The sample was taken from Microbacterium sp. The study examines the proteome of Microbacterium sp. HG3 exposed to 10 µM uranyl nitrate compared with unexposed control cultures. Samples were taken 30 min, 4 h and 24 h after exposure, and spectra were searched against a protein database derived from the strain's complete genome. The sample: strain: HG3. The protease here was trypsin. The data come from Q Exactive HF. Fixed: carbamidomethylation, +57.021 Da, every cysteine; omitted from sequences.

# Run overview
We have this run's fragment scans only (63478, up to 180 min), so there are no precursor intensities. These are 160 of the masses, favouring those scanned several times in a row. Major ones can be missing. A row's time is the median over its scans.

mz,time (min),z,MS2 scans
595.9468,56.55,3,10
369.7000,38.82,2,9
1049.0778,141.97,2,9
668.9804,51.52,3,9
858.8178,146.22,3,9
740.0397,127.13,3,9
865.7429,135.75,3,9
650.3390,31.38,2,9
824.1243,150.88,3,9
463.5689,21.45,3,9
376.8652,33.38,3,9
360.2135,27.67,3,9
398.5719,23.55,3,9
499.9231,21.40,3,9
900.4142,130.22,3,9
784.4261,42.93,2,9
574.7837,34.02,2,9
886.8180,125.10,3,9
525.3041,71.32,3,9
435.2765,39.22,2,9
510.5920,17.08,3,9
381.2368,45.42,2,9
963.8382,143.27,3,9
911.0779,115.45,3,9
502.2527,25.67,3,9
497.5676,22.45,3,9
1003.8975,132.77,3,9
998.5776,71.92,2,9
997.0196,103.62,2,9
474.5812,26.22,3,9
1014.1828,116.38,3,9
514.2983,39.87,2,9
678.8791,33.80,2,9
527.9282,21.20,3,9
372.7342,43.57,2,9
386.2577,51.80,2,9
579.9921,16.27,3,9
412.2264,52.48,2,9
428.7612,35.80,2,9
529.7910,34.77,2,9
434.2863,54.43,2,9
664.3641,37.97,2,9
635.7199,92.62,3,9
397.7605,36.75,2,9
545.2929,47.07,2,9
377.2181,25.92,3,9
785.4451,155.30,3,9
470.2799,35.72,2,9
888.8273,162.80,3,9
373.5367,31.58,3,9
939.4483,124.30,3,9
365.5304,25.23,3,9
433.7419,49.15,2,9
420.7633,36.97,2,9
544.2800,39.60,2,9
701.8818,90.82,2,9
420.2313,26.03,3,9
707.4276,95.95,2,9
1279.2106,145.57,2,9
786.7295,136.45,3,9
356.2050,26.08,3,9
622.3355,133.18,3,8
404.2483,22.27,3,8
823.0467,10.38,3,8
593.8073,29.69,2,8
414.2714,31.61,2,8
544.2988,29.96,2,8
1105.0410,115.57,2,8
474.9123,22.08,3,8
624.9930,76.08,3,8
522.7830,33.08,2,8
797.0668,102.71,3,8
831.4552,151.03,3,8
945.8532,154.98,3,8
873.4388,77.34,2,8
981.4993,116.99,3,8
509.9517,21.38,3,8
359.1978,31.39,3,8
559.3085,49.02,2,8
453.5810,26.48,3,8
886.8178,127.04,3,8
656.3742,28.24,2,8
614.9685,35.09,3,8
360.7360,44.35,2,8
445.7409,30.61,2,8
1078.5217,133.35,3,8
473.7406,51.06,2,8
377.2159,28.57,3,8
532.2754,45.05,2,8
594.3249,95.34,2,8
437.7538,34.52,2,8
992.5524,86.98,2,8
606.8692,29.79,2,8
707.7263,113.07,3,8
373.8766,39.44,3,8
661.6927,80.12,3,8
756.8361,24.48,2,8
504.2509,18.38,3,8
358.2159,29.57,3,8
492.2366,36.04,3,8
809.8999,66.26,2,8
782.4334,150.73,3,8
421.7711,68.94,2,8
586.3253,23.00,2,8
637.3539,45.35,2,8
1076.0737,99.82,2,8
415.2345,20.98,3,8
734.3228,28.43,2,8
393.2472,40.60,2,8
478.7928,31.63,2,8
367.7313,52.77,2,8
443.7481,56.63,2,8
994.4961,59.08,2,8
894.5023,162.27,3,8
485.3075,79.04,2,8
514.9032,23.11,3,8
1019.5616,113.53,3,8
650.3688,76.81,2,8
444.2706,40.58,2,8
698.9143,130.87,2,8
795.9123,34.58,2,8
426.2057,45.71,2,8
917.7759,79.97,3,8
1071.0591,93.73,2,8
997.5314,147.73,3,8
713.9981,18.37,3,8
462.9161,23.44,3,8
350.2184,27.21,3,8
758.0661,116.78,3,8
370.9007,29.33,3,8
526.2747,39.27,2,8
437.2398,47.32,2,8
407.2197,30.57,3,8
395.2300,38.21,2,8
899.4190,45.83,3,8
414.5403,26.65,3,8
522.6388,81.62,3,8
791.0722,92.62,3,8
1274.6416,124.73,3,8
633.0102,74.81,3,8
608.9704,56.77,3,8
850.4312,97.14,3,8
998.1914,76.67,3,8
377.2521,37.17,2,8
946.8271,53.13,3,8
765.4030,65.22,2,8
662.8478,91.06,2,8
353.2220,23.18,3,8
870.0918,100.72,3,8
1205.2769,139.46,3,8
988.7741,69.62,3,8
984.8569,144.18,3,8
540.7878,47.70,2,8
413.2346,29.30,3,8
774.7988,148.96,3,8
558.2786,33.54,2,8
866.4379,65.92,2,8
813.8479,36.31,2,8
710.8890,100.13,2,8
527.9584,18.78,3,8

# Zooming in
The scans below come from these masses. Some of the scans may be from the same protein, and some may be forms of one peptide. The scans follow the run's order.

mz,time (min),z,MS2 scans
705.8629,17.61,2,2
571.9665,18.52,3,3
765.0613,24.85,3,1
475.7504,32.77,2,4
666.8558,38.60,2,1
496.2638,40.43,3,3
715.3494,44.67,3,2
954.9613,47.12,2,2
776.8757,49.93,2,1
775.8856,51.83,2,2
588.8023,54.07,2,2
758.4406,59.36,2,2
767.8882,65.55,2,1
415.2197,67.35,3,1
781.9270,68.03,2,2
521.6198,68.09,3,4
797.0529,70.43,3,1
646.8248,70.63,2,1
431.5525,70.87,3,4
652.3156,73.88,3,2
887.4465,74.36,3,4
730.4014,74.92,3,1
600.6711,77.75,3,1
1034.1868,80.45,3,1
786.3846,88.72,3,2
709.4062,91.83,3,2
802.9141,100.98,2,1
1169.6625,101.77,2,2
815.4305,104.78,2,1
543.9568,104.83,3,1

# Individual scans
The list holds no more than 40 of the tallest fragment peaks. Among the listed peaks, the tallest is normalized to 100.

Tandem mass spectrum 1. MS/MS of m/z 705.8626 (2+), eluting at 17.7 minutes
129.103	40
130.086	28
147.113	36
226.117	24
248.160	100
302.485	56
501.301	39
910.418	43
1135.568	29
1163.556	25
What each peak is: y1 = 147.11, y2 = 248.16, y5 = 501.30, b8 = 910.42, b11 = 1163.56, y1-H2O = 129.10, y1-NH3 = 130.09, a11 = 1135.57
Peptide call: DMAHRGELPGVTK (highly likely)

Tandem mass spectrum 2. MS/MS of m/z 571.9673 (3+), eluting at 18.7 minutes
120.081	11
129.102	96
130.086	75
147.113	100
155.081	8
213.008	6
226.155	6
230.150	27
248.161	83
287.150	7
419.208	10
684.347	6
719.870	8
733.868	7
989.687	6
What each peak is: y1 = 147.11, y2 = 248.16, b3 = 419.21, b12^2+ = 684.35, b13^2+ = 733.87, y1-H2O = 129.10, y1-NH3 = 130.09, y2-H2O = 230.15, b2-NH3 = 287.15, internal-PG = 155.08, imm F = 120.08
Peptide call: FRDMAHRGELPGVTK (highly likely)

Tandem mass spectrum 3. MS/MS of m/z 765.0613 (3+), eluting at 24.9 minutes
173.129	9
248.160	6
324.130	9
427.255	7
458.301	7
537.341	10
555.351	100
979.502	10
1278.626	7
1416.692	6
What each peak is: y2 = 248.16, y4 = 458.30, y5 = 555.35, b9 = 979.50, b12 = 1278.63, y5-H2O = 537.34, internal-HAD = 324.13
Peptide call: LAHRDASLDELGHHADPPLTK (highly likely)

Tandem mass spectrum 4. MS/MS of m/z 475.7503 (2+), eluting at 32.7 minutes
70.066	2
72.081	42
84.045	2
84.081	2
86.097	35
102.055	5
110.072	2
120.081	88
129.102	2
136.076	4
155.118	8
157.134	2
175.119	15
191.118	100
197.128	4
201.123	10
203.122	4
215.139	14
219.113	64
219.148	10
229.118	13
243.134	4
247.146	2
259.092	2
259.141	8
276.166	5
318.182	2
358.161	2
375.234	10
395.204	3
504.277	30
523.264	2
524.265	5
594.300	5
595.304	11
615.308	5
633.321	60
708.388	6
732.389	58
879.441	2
What each peak is: y1 = 175.12, y2 = 276.17, y3 = 375.23, y4 = 504.28, y5 = 633.32, y6 = 732.39, b2 = 219.11, b3 = 318.18, y2-NH3 = 259.14, y5-H2O = 615.31, a2 = 191.12, internal-VT = 201.12, internal-FV-CO = 219.15, internal-VE = 229.12, internal-FV = 247.15, internal-EE = 259.09, internal-VEE = 358.16, imm V = 72.08, imm E-H2O = 84.05, imm E = 102.06, imm F = 120.08
Peptide call: AFVEEVTR (almost certain)

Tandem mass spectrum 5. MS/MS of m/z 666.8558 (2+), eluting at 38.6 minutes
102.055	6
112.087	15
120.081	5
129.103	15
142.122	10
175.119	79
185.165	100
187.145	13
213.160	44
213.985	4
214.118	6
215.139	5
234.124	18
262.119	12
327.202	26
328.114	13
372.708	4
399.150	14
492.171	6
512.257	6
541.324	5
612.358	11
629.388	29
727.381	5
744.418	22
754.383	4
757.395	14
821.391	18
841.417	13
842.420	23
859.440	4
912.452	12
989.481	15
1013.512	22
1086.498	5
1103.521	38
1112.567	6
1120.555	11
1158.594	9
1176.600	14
What each peak is: y1 = 175.12, y5 = 629.39, y6 = 744.42, y6^2+ = 372.71, y7 = 859.44, y9 = 1120.56, b2 = 213.16, b3 = 327.20, b10 = 1158.59, y4-NH3 = 541.32, y5-NH3 = 612.36, y6-NH3 = 727.38, y7-H2O = 841.42, y7-NH3 = 842.42, y8-NH3 = 989.48, y9-NH3 = 1103.52, a2 = 185.17, internal-VN = 214.12, internal-NF-CO = 234.12, internal-NF = 262.12, internal-NFDD = 492.17, imm R-NH3 = 112.09, imm F = 120.08
Peptide call: LVNFDDANLRR (almost certain)

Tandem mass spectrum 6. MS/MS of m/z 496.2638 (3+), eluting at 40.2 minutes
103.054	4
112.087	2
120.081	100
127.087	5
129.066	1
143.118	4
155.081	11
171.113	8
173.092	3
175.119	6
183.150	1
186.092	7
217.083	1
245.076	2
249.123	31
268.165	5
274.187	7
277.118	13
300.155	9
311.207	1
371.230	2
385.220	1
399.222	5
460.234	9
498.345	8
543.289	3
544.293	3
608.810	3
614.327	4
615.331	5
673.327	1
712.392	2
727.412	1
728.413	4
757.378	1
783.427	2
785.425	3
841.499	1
What each peak is: y1 = 175.12, b2 = 171.11, b4 = 399.22, b7 = 712.39, y7-H2O = 757.38, a2 = 143.12, a4 = 371.23, imm R-NH3 = 112.09
Peptide call: VAVEAELDSDVLAR (highly likely)

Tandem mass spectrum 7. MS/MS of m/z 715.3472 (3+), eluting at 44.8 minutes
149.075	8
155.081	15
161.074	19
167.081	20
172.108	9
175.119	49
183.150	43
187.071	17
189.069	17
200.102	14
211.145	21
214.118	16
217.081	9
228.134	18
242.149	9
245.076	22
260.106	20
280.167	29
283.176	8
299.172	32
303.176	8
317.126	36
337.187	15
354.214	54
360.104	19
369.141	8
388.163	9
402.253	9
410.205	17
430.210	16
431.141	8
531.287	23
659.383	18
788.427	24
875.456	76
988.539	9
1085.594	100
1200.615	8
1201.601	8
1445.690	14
What each peak is: y1 = 175.12, y2 = 303.18, y4 = 531.29, y5 = 659.38, y6 = 788.43, y7 = 875.46, y8 = 988.54, y9 = 1085.59, y10 = 1200.62, b3 = 242.15, b4 = 299.17, b5 = 430.21, internal-GM-CO = 161.07, internal-QA-CO = 172.11, internal-PI-CO = 183.15, internal-AD = 187.07, internal-GM = 189.07, internal-QA = 200.10, internal-PI = 211.15, internal-SE = 217.08, internal-VQ = 228.13, internal-DE = 245.08, internal-MQ = 260.11, internal-GMQ = 317.13, internal-DED = 360.10, internal-GMQA = 388.16, internal-ADED = 431.14
Peptide call: AGLGMQAADEDPISEKEVQR (almost certain)

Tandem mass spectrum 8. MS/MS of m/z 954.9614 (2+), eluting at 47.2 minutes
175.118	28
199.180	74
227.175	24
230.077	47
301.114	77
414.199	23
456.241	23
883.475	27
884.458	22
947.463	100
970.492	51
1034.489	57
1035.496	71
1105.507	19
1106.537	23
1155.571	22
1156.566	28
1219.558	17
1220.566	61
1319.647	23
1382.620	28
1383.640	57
What each peak is: y1 = 175.12, y9 = 947.46, y10 = 1034.49, y12 = 1219.56, y13 = 1382.62, b2 = 227.18, b4 = 456.24, y10-CH4SO = 970.49, y12-CH4SO = 1155.57, a2 = 199.18, internal-NDA = 301.11, internal-INDA = 414.20, y10 M+1 = 1035.50, y12-CH4SO M+1 = 1156.57
Peptide call: IINDAYNASPDSM[Oxidation]AAALR (highly likely)

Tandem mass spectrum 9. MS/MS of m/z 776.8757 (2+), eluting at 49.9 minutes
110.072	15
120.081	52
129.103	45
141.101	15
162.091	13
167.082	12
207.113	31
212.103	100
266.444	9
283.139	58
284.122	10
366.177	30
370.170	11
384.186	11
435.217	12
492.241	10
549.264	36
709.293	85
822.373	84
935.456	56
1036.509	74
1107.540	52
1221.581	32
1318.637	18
What each peak is: y5 = 435.22, y6 = 492.24, y7 = 549.26, y8 = 709.29, y9 = 822.37, y10 = 935.46, y11 = 1036.51, y12 = 1107.54, y13 = 1221.58, y14 = 1318.64, y1-H2O = 129.10, a2 = 207.11, internal-PN = 212.10, internal-PNA = 283.14, internal-SPNA = 370.17, internal-PNAT = 384.19, imm F = 120.08
Peptide call: FSPNATLLCGGSGSGK (almost certain)

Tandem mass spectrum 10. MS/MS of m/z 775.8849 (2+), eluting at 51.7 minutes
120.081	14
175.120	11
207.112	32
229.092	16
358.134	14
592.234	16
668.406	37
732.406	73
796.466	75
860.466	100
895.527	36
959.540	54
What each peak is: y1 = 175.12, y6 = 732.41, y8 = 860.47, y9 = 959.54, b5 = 592.23, y6-CH4SO = 668.41, y8-CH4SO = 796.47, a2 = 207.11, internal-NN = 229.09, internal-NNE = 358.13, imm F = 120.08
Peptide call: SFNNEVGAPVTM[Oxidation]LR (highly likely)

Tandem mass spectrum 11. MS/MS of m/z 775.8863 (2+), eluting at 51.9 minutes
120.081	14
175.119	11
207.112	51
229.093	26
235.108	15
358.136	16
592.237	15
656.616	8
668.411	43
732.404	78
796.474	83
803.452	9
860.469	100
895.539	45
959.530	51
Same precursor as scan 10 and at about the same time. Recurring here: scan 10's b5, y1, y6, y8 and y9.
What each peak is: y1 = 175.12, y6 = 732.40, y7 = 803.45, y8 = 860.47, y9 = 959.53, b2 = 235.11, b5 = 592.24, y6-CH4SO = 668.41, y9-CH4SO = 895.54, a2 = 207.11, internal-NN = 229.09, internal-NNE = 358.14, imm F = 120.08
Peptide call: SFNNEVGAPVTM[Oxidation]LR (highly likely)

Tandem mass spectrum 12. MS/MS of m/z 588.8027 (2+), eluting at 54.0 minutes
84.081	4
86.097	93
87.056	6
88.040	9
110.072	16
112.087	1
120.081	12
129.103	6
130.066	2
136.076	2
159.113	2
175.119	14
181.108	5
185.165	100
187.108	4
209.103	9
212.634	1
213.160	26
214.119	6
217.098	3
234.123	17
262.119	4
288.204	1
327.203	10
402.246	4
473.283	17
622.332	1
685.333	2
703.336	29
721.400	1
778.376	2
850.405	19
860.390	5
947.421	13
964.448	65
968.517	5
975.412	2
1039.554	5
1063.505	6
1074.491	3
Against scan 5, this peptide measures about 156.11 Da lighter. Shared peaks include scan 5's b2, b3 and y1. Moved by the same mass: scan 5's y5 to 473.28 (y4 here), y7 to 703.34 (y6 here), y9 to 964.45 (y8 here).
What each peak is: y1 = 175.12, y2 = 288.20, y3 = 402.25, y4 = 473.28, y6 = 703.34, y7 = 850.41, y8 = 964.45, b2 = 213.16, b3 = 327.20, y8-NH3 = 947.42, a2 = 185.17, internal-VN = 214.12, internal-NF-CO = 234.12, internal-NF = 262.12, imm L/I = 86.10, imm N = 87.06, imm D = 88.04, imm R-NH3 = 112.09, imm F = 120.08
Peptide call: LVNFDDANLR (almost certain)

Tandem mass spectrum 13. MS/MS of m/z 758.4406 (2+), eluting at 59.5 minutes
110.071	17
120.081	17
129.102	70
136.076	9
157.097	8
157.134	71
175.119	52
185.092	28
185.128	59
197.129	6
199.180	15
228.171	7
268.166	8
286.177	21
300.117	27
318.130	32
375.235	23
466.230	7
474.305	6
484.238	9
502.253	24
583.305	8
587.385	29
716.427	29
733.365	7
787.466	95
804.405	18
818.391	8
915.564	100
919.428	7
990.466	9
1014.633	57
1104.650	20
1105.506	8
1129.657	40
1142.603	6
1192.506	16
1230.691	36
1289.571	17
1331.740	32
What each peak is: y1 = 175.12, y3 = 375.24, y4 = 474.31, y5 = 587.39, y6 = 716.43, y7 = 787.47, y8 = 915.56, y9 = 1014.63, y10 = 1129.66, y11 = 1230.69, y12 = 1331.74, b2 = 185.13, b3 = 286.18, b5 = 502.25, b3-H2O = 268.17, b5-H2O = 484.24, b6-H2O = 583.31, a2 = 157.13, internal-VK = 228.17, internal-TTD-H2O = 300.12, internal-TTD = 318.13
Peptide call: ALTTDVKAELVSIR (almost certain)

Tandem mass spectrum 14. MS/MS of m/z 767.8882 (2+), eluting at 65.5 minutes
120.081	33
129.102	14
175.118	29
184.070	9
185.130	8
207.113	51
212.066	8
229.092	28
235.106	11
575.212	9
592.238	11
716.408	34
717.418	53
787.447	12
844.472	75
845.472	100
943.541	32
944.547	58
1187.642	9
Against scan 10, this peptide measures about 15.99 Da lighter. Recurring here: scan 10's b5 and y1. Shifted by that mass: scan 10's y6 to 716.41, y8 to 844.47, y9 to 943.54.
What each peak is: y1 = 175.12, y6 = 716.41, y7 = 787.45, y8 = 844.47, y9 = 943.54, b2 = 235.11, b5 = 592.24, b5-NH3 = 575.21, a2 = 207.11, internal-NN = 229.09, imm F = 120.08
Peptide call: SFNNEVGAPVTMLR (highly likely)

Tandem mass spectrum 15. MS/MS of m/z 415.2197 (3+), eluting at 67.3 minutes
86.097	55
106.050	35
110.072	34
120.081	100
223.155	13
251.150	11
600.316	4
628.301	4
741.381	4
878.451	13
What each peak is: y1 = 106.05, b2 = 251.15, b8 = 878.45, a2 = 223.16, imm L/I = 86.10, imm H = 110.07, imm F = 120.08
Peptide call: HLGDRLGELFS (highly likely)

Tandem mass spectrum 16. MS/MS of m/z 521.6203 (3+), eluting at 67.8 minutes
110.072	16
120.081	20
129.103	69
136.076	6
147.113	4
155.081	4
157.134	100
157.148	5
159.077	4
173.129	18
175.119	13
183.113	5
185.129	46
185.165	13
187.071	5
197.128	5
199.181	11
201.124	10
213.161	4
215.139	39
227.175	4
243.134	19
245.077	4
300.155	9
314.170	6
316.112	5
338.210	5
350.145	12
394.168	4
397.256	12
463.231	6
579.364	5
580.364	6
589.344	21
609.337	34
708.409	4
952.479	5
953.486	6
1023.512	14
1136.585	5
What each peak is: y1 = 147.11, y3 = 397.26, y5 = 609.34, y6 = 708.41, y8 = 952.48, y9 = 1023.51, b2 = 185.13, b3 = 314.17, y1-H2O = 129.10, a2 = 157.13, internal-AD-CO = 159.08, internal-AD = 187.07, internal-VP = 197.13, internal-IL-CO = 199.18, internal-LE-CO = 215.14, internal-IL = 227.18, internal-LE = 243.13, internal-DE = 245.08, internal-LAD = 300.16, internal-ADE = 316.11, internal-PDH = 350.15, internal-PDHL = 463.23, imm H = 110.07, y8 M+1 = 953.49
Peptide call: ALEILADEVPDHLK (almost certain)

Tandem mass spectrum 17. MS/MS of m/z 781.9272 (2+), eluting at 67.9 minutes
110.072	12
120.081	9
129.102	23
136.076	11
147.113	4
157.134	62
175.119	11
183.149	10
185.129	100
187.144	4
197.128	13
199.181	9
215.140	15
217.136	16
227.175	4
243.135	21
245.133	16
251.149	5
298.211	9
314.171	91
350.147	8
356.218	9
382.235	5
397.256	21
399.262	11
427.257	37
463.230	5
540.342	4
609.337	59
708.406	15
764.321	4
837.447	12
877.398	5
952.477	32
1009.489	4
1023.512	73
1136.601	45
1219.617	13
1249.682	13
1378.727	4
Same neutral mass as scan 16, at another charge and at about the same time. The peaks in common include scan 16's b2, b3, y1, y3, y5, y6, y8 and y9.
What each peak is: y1 = 147.11, y3 = 397.26, y5 = 609.34, y6 = 708.41, y7 = 837.45, y8 = 952.48, y9 = 1023.51, y10 = 1136.60, y11 = 1249.68, y12 = 1378.73, b2 = 185.13, b3 = 314.17, b4 = 427.26, b5 = 540.34, y1-H2O = 129.10, a2 = 157.13, a4 = 399.26, internal-VP = 197.13, internal-IL-CO = 199.18, internal-LE-CO = 215.14, internal-IL = 227.18, internal-LE = 243.14, internal-HL = 251.15, internal-ILA = 298.21, internal-PDH = 350.15, internal-LEI = 356.22, internal-PDHL = 463.23, imm H = 110.07
Peptide call: ALEILADEVPDHLK (almost certain)

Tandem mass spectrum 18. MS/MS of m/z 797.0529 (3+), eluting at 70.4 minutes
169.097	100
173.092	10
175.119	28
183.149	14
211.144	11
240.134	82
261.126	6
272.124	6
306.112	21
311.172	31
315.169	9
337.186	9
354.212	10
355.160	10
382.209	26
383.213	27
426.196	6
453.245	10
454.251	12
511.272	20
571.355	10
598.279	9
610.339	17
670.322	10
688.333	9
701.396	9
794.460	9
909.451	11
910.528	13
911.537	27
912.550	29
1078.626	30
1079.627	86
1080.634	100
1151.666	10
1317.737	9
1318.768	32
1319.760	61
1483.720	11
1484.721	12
What each peak is: y1 = 175.12, y3 = 383.21, y4 = 454.25, y5 = 511.27, y6 = 610.34, y8 = 794.46, y15 = 1483.72, b3 = 306.11, y15 M+1 = 1484.72
Peptide call: SAM[Oxidation]LEVVCPSSEAAM[Oxidation]ALVGAAHR (highly likely)
Another precursor seems to contribute: AAETATAAPAAAAPAAPAPLEVSPLR/3 at m/z 795.77, with b3 = 272.12, y5 = 571.36, y8 = 910.53, y10 = 1078.63

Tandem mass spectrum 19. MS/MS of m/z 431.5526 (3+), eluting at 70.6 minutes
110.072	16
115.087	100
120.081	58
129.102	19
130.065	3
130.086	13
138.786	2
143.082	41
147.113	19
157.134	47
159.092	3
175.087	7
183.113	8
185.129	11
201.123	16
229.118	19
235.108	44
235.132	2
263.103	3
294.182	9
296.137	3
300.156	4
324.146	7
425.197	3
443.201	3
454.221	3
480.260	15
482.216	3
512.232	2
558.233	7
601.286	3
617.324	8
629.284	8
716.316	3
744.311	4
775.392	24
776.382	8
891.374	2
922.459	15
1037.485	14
What each peak is: y1 = 147.11, y2 = 294.18, y3 = 480.26, y4 = 617.32, y6 = 775.39, y7 = 922.46, y8 = 1037.49, b2 = 143.08, y1-H2O = 129.10, y1-NH3 = 130.09, a2 = 115.09, internal-AI-CO = 157.13, internal-AI = 185.13, internal-ID-CO = 201.12, internal-ID = 229.12, internal-DF-CO = 235.11, internal-DF = 263.10, internal-GTH = 296.14, internal-AID = 300.16, internal-HW = 324.15, internal-THW = 425.20, internal-FGTH = 443.20, internal-GTHW = 482.22, imm H = 110.07, imm F = 120.08, imm W = 159.09
Peptide call: AAIDFGTHWFK (almost certain)

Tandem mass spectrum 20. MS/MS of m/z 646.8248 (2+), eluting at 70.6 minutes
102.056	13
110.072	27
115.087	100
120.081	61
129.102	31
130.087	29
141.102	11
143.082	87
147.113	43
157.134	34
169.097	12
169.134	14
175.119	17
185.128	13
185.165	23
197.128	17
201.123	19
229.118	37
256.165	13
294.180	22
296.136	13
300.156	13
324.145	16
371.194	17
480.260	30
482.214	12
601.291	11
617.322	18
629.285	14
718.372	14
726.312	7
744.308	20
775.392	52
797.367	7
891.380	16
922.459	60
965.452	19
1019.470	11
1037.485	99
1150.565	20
The same neutral mass as scan 19, in a different charge state and at about the same time. The peaks in common include scan 19's b2, y1, y2, y3, y4, y6, y7 and y8.
What each peak is: y1 = 147.11, y2 = 294.18, y3 = 480.26, y4 = 617.32, y5 = 718.37, y6 = 775.39, y7 = 922.46, y8 = 1037.49, y9 = 1150.57, b2 = 143.08, b3 = 256.17, b4 = 371.19, y1-H2O = 129.10, y1-NH3 = 130.09, y8-H2O = 1019.47, a2 = 115.09, internal-AI-CO = 157.13, internal-AI = 185.13, internal-ID-CO = 201.12, internal-ID = 229.12, internal-GTH = 296.14, internal-AID = 300.16, internal-HW = 324.15, internal-GTHW = 482.21, imm H = 110.07, imm F = 120.08
Peptide call: AAIDFGTHWFK (almost certain)

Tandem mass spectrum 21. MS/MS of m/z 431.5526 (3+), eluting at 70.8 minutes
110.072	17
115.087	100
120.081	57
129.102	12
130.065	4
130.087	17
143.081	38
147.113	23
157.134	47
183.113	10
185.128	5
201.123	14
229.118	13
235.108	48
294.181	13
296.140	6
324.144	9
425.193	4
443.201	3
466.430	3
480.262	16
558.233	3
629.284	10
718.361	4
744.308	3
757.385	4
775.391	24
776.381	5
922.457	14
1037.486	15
The same precursor as scan 19 and at about the same time. Recurring here: scan 19's b2, y1, y2, y3, y6, y7 and y8.
What each peak is: y1 = 147.11, y2 = 294.18, y3 = 480.26, y5 = 718.36, y6 = 775.39, y7 = 922.46, y8 = 1037.49, b2 = 143.08, y1-H2O = 129.10, y1-NH3 = 130.09, y6-H2O = 757.39, a2 = 115.09, internal-AI-CO = 157.13, internal-AI = 185.13, internal-ID-CO = 201.12, internal-ID = 229.12, internal-HW = 324.14, internal-THW = 425.19, internal-FGTH = 443.20, imm H = 110.07, imm F = 120.08
Peptide call: AAIDFGTHWFK (almost certain)

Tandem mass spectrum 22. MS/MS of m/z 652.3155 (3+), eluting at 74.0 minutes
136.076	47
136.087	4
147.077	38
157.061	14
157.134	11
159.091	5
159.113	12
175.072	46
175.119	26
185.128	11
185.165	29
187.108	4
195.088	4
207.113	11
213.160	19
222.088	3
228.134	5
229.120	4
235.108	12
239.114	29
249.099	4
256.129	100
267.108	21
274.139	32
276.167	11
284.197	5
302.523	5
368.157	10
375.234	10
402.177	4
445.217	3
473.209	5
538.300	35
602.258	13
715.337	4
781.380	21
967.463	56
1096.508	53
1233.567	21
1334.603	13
What each peak is: y1 = 175.12, y2 = 276.17, y3 = 375.23, y4 = 538.30, y6 = 781.38, y7 = 967.46, y8 = 1096.51, y9 = 1233.57, y10 = 1334.60, b2 = 175.07, b3 = 274.14, b2-H2O = 157.06, b3-H2O = 256.13, a2 = 147.08, internal-LA-CO = 157.13, internal-SV-CO = 159.11, internal-LA = 185.13, internal-VL-CO = 185.17, internal-SV = 187.11, internal-AY-CO = 207.11, internal-VL = 213.16, internal-AY = 235.11, internal-TH = 239.11, internal-HE-H2O = 249.10, internal-HE = 267.11, internal-VLA = 284.20, internal-THE = 368.16, internal-YTH = 402.18, imm Y = 136.08, imm W = 159.09
Peptide call: SSVLAYTHEWQDYVTR (almost certain)

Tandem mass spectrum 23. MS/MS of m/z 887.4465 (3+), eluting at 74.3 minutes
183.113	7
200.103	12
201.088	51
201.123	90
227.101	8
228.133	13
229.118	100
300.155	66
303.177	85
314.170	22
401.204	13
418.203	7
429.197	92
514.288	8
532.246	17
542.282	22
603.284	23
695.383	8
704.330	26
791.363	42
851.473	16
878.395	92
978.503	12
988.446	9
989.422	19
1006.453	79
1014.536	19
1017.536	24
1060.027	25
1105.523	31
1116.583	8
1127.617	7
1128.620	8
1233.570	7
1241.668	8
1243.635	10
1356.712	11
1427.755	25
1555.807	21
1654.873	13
What each peak is: y3 = 303.18, y4 = 418.20, y5 = 532.25, y6 = 603.28, y7 = 704.33, y8 = 791.36, y9 = 878.40, y10 = 1006.45, y11 = 1105.52, y12 = 1233.57, y19^2+ = 978.50, y20^2+ = 1060.03, b2 = 229.12, b3 = 300.16, b4 = 429.20, b5 = 542.28, b9 = 1017.54, b11 = 1243.64, b12 = 1356.71, b13 = 1427.76, b14 = 1555.81, b15 = 1654.87, y10-H2O = 988.45, y10-NH3 = 989.42, a2 = 201.12, a4 = 401.20, a5 = 514.29, internal-AQ = 200.10, internal-AE = 201.09, internal-PE = 227.10, internal-QV = 228.13, internal-LAE = 314.17
Peptide call: DLAEIYGVRPEIAQVQSSTANDGAR (almost certain)

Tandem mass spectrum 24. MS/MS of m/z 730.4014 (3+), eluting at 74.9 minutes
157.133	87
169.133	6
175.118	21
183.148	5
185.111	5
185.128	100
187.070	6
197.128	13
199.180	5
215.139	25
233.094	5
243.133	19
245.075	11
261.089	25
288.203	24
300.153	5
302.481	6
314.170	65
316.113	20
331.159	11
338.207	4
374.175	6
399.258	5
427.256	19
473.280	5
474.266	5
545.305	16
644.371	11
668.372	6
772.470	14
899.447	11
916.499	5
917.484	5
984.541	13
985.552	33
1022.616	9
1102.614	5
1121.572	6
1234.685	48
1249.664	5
What each peak is: y1 = 175.12, y2 = 288.20, y4 = 474.27, y5 = 545.31, y6 = 644.37, y7 = 772.47, y9 = 1022.62, y11 = 1234.69, b2 = 185.13, b3 = 314.17, b4 = 427.26, a2 = 157.13, a4 = 399.26, internal-VP-CO = 169.13, internal-AD = 187.07, internal-VP = 197.13, internal-LE-CO = 215.14, internal-LE = 243.13, internal-DE = 245.08, internal-LAD = 300.15, internal-ADE = 316.11
Peptide call: ALEILADEVPDHLKVAGELR as its M+1 isotope (almost certain)

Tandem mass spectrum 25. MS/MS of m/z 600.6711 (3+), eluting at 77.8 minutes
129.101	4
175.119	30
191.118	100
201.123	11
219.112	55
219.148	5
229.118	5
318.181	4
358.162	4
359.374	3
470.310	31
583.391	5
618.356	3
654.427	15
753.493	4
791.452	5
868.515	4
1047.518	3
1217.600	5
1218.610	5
Against scan 4, this peptide measures about 849.51 Da heavier. Shared peaks include scan 4's b2, b3 and y1.
What each peak is: y1 = 175.12, y4 = 470.31, y5 = 583.39, y6 = 654.43, y7 = 753.49, y8 = 868.52, y14^2+ = 791.45, b2 = 219.11, b3 = 318.18, b9 = 1047.52, b11 = 1217.60, a2 = 191.12, internal-VT = 201.12, internal-VE = 229.12, internal-VEE = 358.16, b11 M+1 = 1218.61
Peptide call: AFVEEVTRDVALPVVR (almost certain)

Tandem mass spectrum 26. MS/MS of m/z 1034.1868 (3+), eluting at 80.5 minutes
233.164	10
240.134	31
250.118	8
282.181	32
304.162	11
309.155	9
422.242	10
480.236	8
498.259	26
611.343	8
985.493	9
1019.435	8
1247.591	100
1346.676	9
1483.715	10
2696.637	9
What each peak is: y2 = 304.16, y11 = 1247.59, y12 = 1346.68, y13 = 1483.72, b3-H2O = 240.13, internal-PAL = 282.18, internal-PALTD = 498.26, internal-PALTDI = 611.34
Peptide call: VSAPALTDIPITHQGDHVPEAFAGLEEER as its M+1 isotope (about even)

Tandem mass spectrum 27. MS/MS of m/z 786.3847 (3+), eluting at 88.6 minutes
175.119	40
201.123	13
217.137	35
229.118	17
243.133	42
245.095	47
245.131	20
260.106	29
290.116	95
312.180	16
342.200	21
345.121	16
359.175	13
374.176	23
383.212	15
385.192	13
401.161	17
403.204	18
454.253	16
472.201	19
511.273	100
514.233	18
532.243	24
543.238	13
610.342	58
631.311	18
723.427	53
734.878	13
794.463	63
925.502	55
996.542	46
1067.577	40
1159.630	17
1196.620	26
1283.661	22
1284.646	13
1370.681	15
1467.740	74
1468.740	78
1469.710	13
Against scan 18, the neutral mass is about 32.00 Da lighter. The peaks in common include scan 18's y1, y3, y4, y5, y6 and y8.
What each peak is: y1 = 175.12, y2 = 312.18, y3 = 383.21, y4 = 454.25, y5 = 511.27, y6 = 610.34, y7 = 723.43, y8 = 794.46, y9 = 925.50, y10 = 996.54, y11 = 1067.58, y12 = 1196.62, y13 = 1283.66, y14 = 1370.68, y15 = 1467.74, b3 = 290.12, b4 = 403.20, b5 = 532.24, b6 = 631.31, b4-H2O = 385.19, b5-H2O = 514.23, internal-EV-CO = 201.12, internal-ML-CO = 217.14, internal-EV = 229.12, internal-LE = 243.13, internal-ML = 245.13, internal-VC = 260.11, internal-LEV = 342.20, internal-CPS = 345.12, internal-VVC = 359.18, internal-MLE = 374.18, internal-PSSEA = 472.20, internal-PSSEAA = 543.24, y15 M+1 = 1468.74
Peptide call: SAMLEVVCPSSEAAMALVGAAHR (almost certain)

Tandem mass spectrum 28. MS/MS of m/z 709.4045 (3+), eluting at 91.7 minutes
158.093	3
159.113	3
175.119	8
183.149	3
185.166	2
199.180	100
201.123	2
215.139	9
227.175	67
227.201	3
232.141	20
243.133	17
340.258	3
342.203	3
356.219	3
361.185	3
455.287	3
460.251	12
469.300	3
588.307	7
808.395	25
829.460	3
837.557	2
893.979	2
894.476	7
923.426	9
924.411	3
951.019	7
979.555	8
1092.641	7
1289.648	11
What each peak is: y1 = 175.12, y2 = 232.14, y3 = 361.19, y4 = 460.25, y5 = 588.31, y7 = 808.40, y8 = 923.43, y12 = 1289.65, y15^2+ = 829.46, y16^2+ = 893.98, b2 = 227.18, b3 = 340.26, b4 = 469.30, b7 = 837.56, y1-NH3 = 158.09, a2 = 199.18, internal-IE-CO = 215.14, internal-IE = 243.13, internal-IEV = 342.20, internal-LIE = 356.22, internal-LIEV = 455.29
Peptide call: LLIEVLRPLGVDGYQVEGR (almost certain)

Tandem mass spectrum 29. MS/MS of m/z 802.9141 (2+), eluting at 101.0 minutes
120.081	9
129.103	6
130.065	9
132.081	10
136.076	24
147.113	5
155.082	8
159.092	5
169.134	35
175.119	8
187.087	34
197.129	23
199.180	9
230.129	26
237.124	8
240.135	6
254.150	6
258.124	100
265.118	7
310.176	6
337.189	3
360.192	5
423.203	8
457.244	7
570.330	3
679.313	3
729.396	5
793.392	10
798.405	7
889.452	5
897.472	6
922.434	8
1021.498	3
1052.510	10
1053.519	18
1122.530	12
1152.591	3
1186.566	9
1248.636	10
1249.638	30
What each peak is: y1 = 147.11, y2 = 310.18, y3 = 457.24, y4 = 570.33, y7 = 889.45, y8 = 1052.51, y10 = 1248.64, b2 = 258.12, y1-H2O = 129.10, a2 = 230.13, internal-VP-CO = 169.13, internal-VP = 197.13, internal-PVY = 360.19, internal-PVYSTM = 679.31, imm F = 120.08, imm Y = 136.08, imm W = 159.09
Peptide call: AWVPVYSTMIFYK (almost certain)

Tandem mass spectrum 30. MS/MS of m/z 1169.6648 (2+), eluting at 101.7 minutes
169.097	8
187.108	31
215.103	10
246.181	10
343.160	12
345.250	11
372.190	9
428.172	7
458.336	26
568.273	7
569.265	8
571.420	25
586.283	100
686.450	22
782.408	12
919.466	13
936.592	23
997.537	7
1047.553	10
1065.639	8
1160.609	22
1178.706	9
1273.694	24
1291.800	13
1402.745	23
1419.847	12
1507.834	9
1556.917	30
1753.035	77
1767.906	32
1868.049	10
What each peak is: y2 = 246.18, y3 = 345.25, y4 = 458.34, y5 = 571.42, y6 = 686.45, y8 = 936.59, y9 = 1065.64, y10 = 1178.71, y11 = 1291.80, y12 = 1419.85, y13 = 1556.92, y15 = 1753.04, y16 = 1868.05, b2 = 215.10, b3 = 343.16, b5 = 586.28, b7 = 782.41, b8 = 919.47, b10 = 1160.61, b11 = 1273.69, b12 = 1402.75, b15 = 1767.91, b17^2+ = 997.54, b5-H2O = 568.27, b5-NH3 = 569.27, a2 = 187.11, internal-QKD = 372.19
Peptide call: DVQKDPVHQIIEHIDLLVVK (almost certain)

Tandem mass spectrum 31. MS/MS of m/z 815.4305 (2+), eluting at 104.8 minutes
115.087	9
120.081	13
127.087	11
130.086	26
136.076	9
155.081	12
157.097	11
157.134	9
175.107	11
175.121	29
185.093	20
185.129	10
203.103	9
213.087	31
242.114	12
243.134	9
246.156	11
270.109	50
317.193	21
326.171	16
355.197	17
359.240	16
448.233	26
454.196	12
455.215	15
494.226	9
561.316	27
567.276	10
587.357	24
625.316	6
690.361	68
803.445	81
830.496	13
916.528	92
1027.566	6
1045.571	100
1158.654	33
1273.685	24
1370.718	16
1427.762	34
What each peak is: y1 = 175.12, y2 = 246.16, y3 = 317.19, y4 = 448.23, y5 = 561.32, y6 = 690.36, y7 = 803.45, y8 = 916.53, y9 = 1045.57, y10 = 1158.65, y11 = 1273.69, y13 = 1427.76, b2 = 203.10, y9-H2O = 1027.57, b2-H2O = 185.09, b3-H2O = 242.11, b5-H2O = 454.20, b6-H2O = 567.28, a2 = 175.11, internal-GP-CO = 127.09, internal-GP = 155.08, internal-PD = 213.09, internal-LE = 243.13, internal-GPD = 270.11, internal-PDL = 326.17, internal-PDLE = 455.22
Peptide call: TTGPDLELIELMAAR (almost certain)

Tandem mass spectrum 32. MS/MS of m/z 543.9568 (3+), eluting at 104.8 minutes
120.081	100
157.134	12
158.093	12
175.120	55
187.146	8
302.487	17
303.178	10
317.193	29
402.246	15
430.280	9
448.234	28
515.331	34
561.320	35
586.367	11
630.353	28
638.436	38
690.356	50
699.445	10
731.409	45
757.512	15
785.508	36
Same neutral mass as scan 31, at another charge and at about the same time. Recurring here: scan 31's y1, y3, y4, y5 and y6.
What each peak is: y1 = 175.12, y3 = 317.19, y4 = 448.23, y5 = 561.32, y6 = 690.36, y1-NH3 = 158.09
Peptide call: TTGPDLELIELMAAR (highly likely)
Another precursor seems to contribute: RLVVLGFLTDIVQR/3 at m/z 543.67, with y2 = 303.18, y3 = 402.25, y4 = 515.33, y5 = 630.35, b6 = 638.44, y6 = 731.41, b7 = 785.51

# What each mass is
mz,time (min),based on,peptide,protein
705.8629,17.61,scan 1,DMAHRGELPGVTK,rpsN
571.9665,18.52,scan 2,FRDMAHRGELPGVTK,rpsN
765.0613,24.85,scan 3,LAHRDASLDELGHHADPPLTK,whiA
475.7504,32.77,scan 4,AFVEEVTR,purD
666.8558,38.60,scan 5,LVNFDDANLRR,whiA
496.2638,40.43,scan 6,VAVEAELDSDVLAR,a variant or close relative of whiA
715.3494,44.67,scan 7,AGLGMQAADEDPISEKEVQR,-
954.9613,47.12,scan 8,IINDAYNASPDSM[Oxidation]AAALR,murF
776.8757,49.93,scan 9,FSPNATLLCGGSGSGK,-
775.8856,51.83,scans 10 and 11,SFNNEVGAPVTM[Oxidation]LR,murF
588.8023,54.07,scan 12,LVNFDDANLR,whiA
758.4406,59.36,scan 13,ALTTDVKAELVSIR,whiA
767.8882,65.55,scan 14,SFNNEVGAPVTMLR,murF
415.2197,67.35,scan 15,HLGDRLGELFS,murF
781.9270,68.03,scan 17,ALEILADEVPDHLK,whiA
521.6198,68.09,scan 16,ALEILADEVPDHLK,whiA
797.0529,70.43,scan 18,SAM[Oxidation]LEVVCPSSEAAM[Oxidation]ALVGAAHR,whiA
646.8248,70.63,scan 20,AAIDFGTHWFK,-
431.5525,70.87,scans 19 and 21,AAIDFGTHWFK,-
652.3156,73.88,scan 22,SSVLAYTHEWQDYVTR,-
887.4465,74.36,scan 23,DLAEIYGVRPEIAQVQSSTANDGAR,whiA
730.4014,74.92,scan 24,ALEILADEVPDHLKVAGELR as its M+1 isotope,whiA
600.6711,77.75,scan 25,AFVEEVTRDVALPVVR,purD
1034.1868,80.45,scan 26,VSAPALTDIPITHQGDHVPEAFAGLEEER as its M+1 isotope (uncertain),-
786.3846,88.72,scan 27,SAMLEVVCPSSEAAMALVGAAHR,whiA
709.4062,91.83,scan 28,LLIEVLRPLGVDGYQVEGR,-
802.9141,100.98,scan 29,AWVPVYSTMIFYK,Large exoprotein (A0A4Y4B4D8)
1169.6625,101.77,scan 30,DVQKDPVHQIIEHIDLLVVK,-
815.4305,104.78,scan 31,TTGPDLELIELMAAR,-
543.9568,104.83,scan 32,TTGPDLELIELMAAR,-

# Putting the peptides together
- Scans 1 and 2: 2 peptides of Small ribosomal subunit protein uS14 (rpsN, A0A147F112, Microbacterium testaceum). These scans cover residues 84-98 of its 101 residues.
- Scans 3, 5, 6, 12, 13, 16, 17, 18, 23, 24 and 27: 9 peptides of Probable cell division protein WhiA (whiA, A0AAJ5VDP6, Microbacterium maritypicum) or of its close relatives.
- Scans 4 and 25: 2 peptides of Phosphoribosylamine--glycine ligase (purD, A0A4Y4B4H3, Microbacterium maritypicum). These scans cover residues 239-254 of its 425 residues.
- Scans 8, 10, 11, 14 and 15: 3 peptides of UDP-N-acetylmuramoyl-tripeptide--D-alanyl-D-alanine ligase (murF, A0A4Y4B7I4, Microbacterium maritypicum). These scans cover residues 144-157, 339-356 and 460-470 of its 470 residues.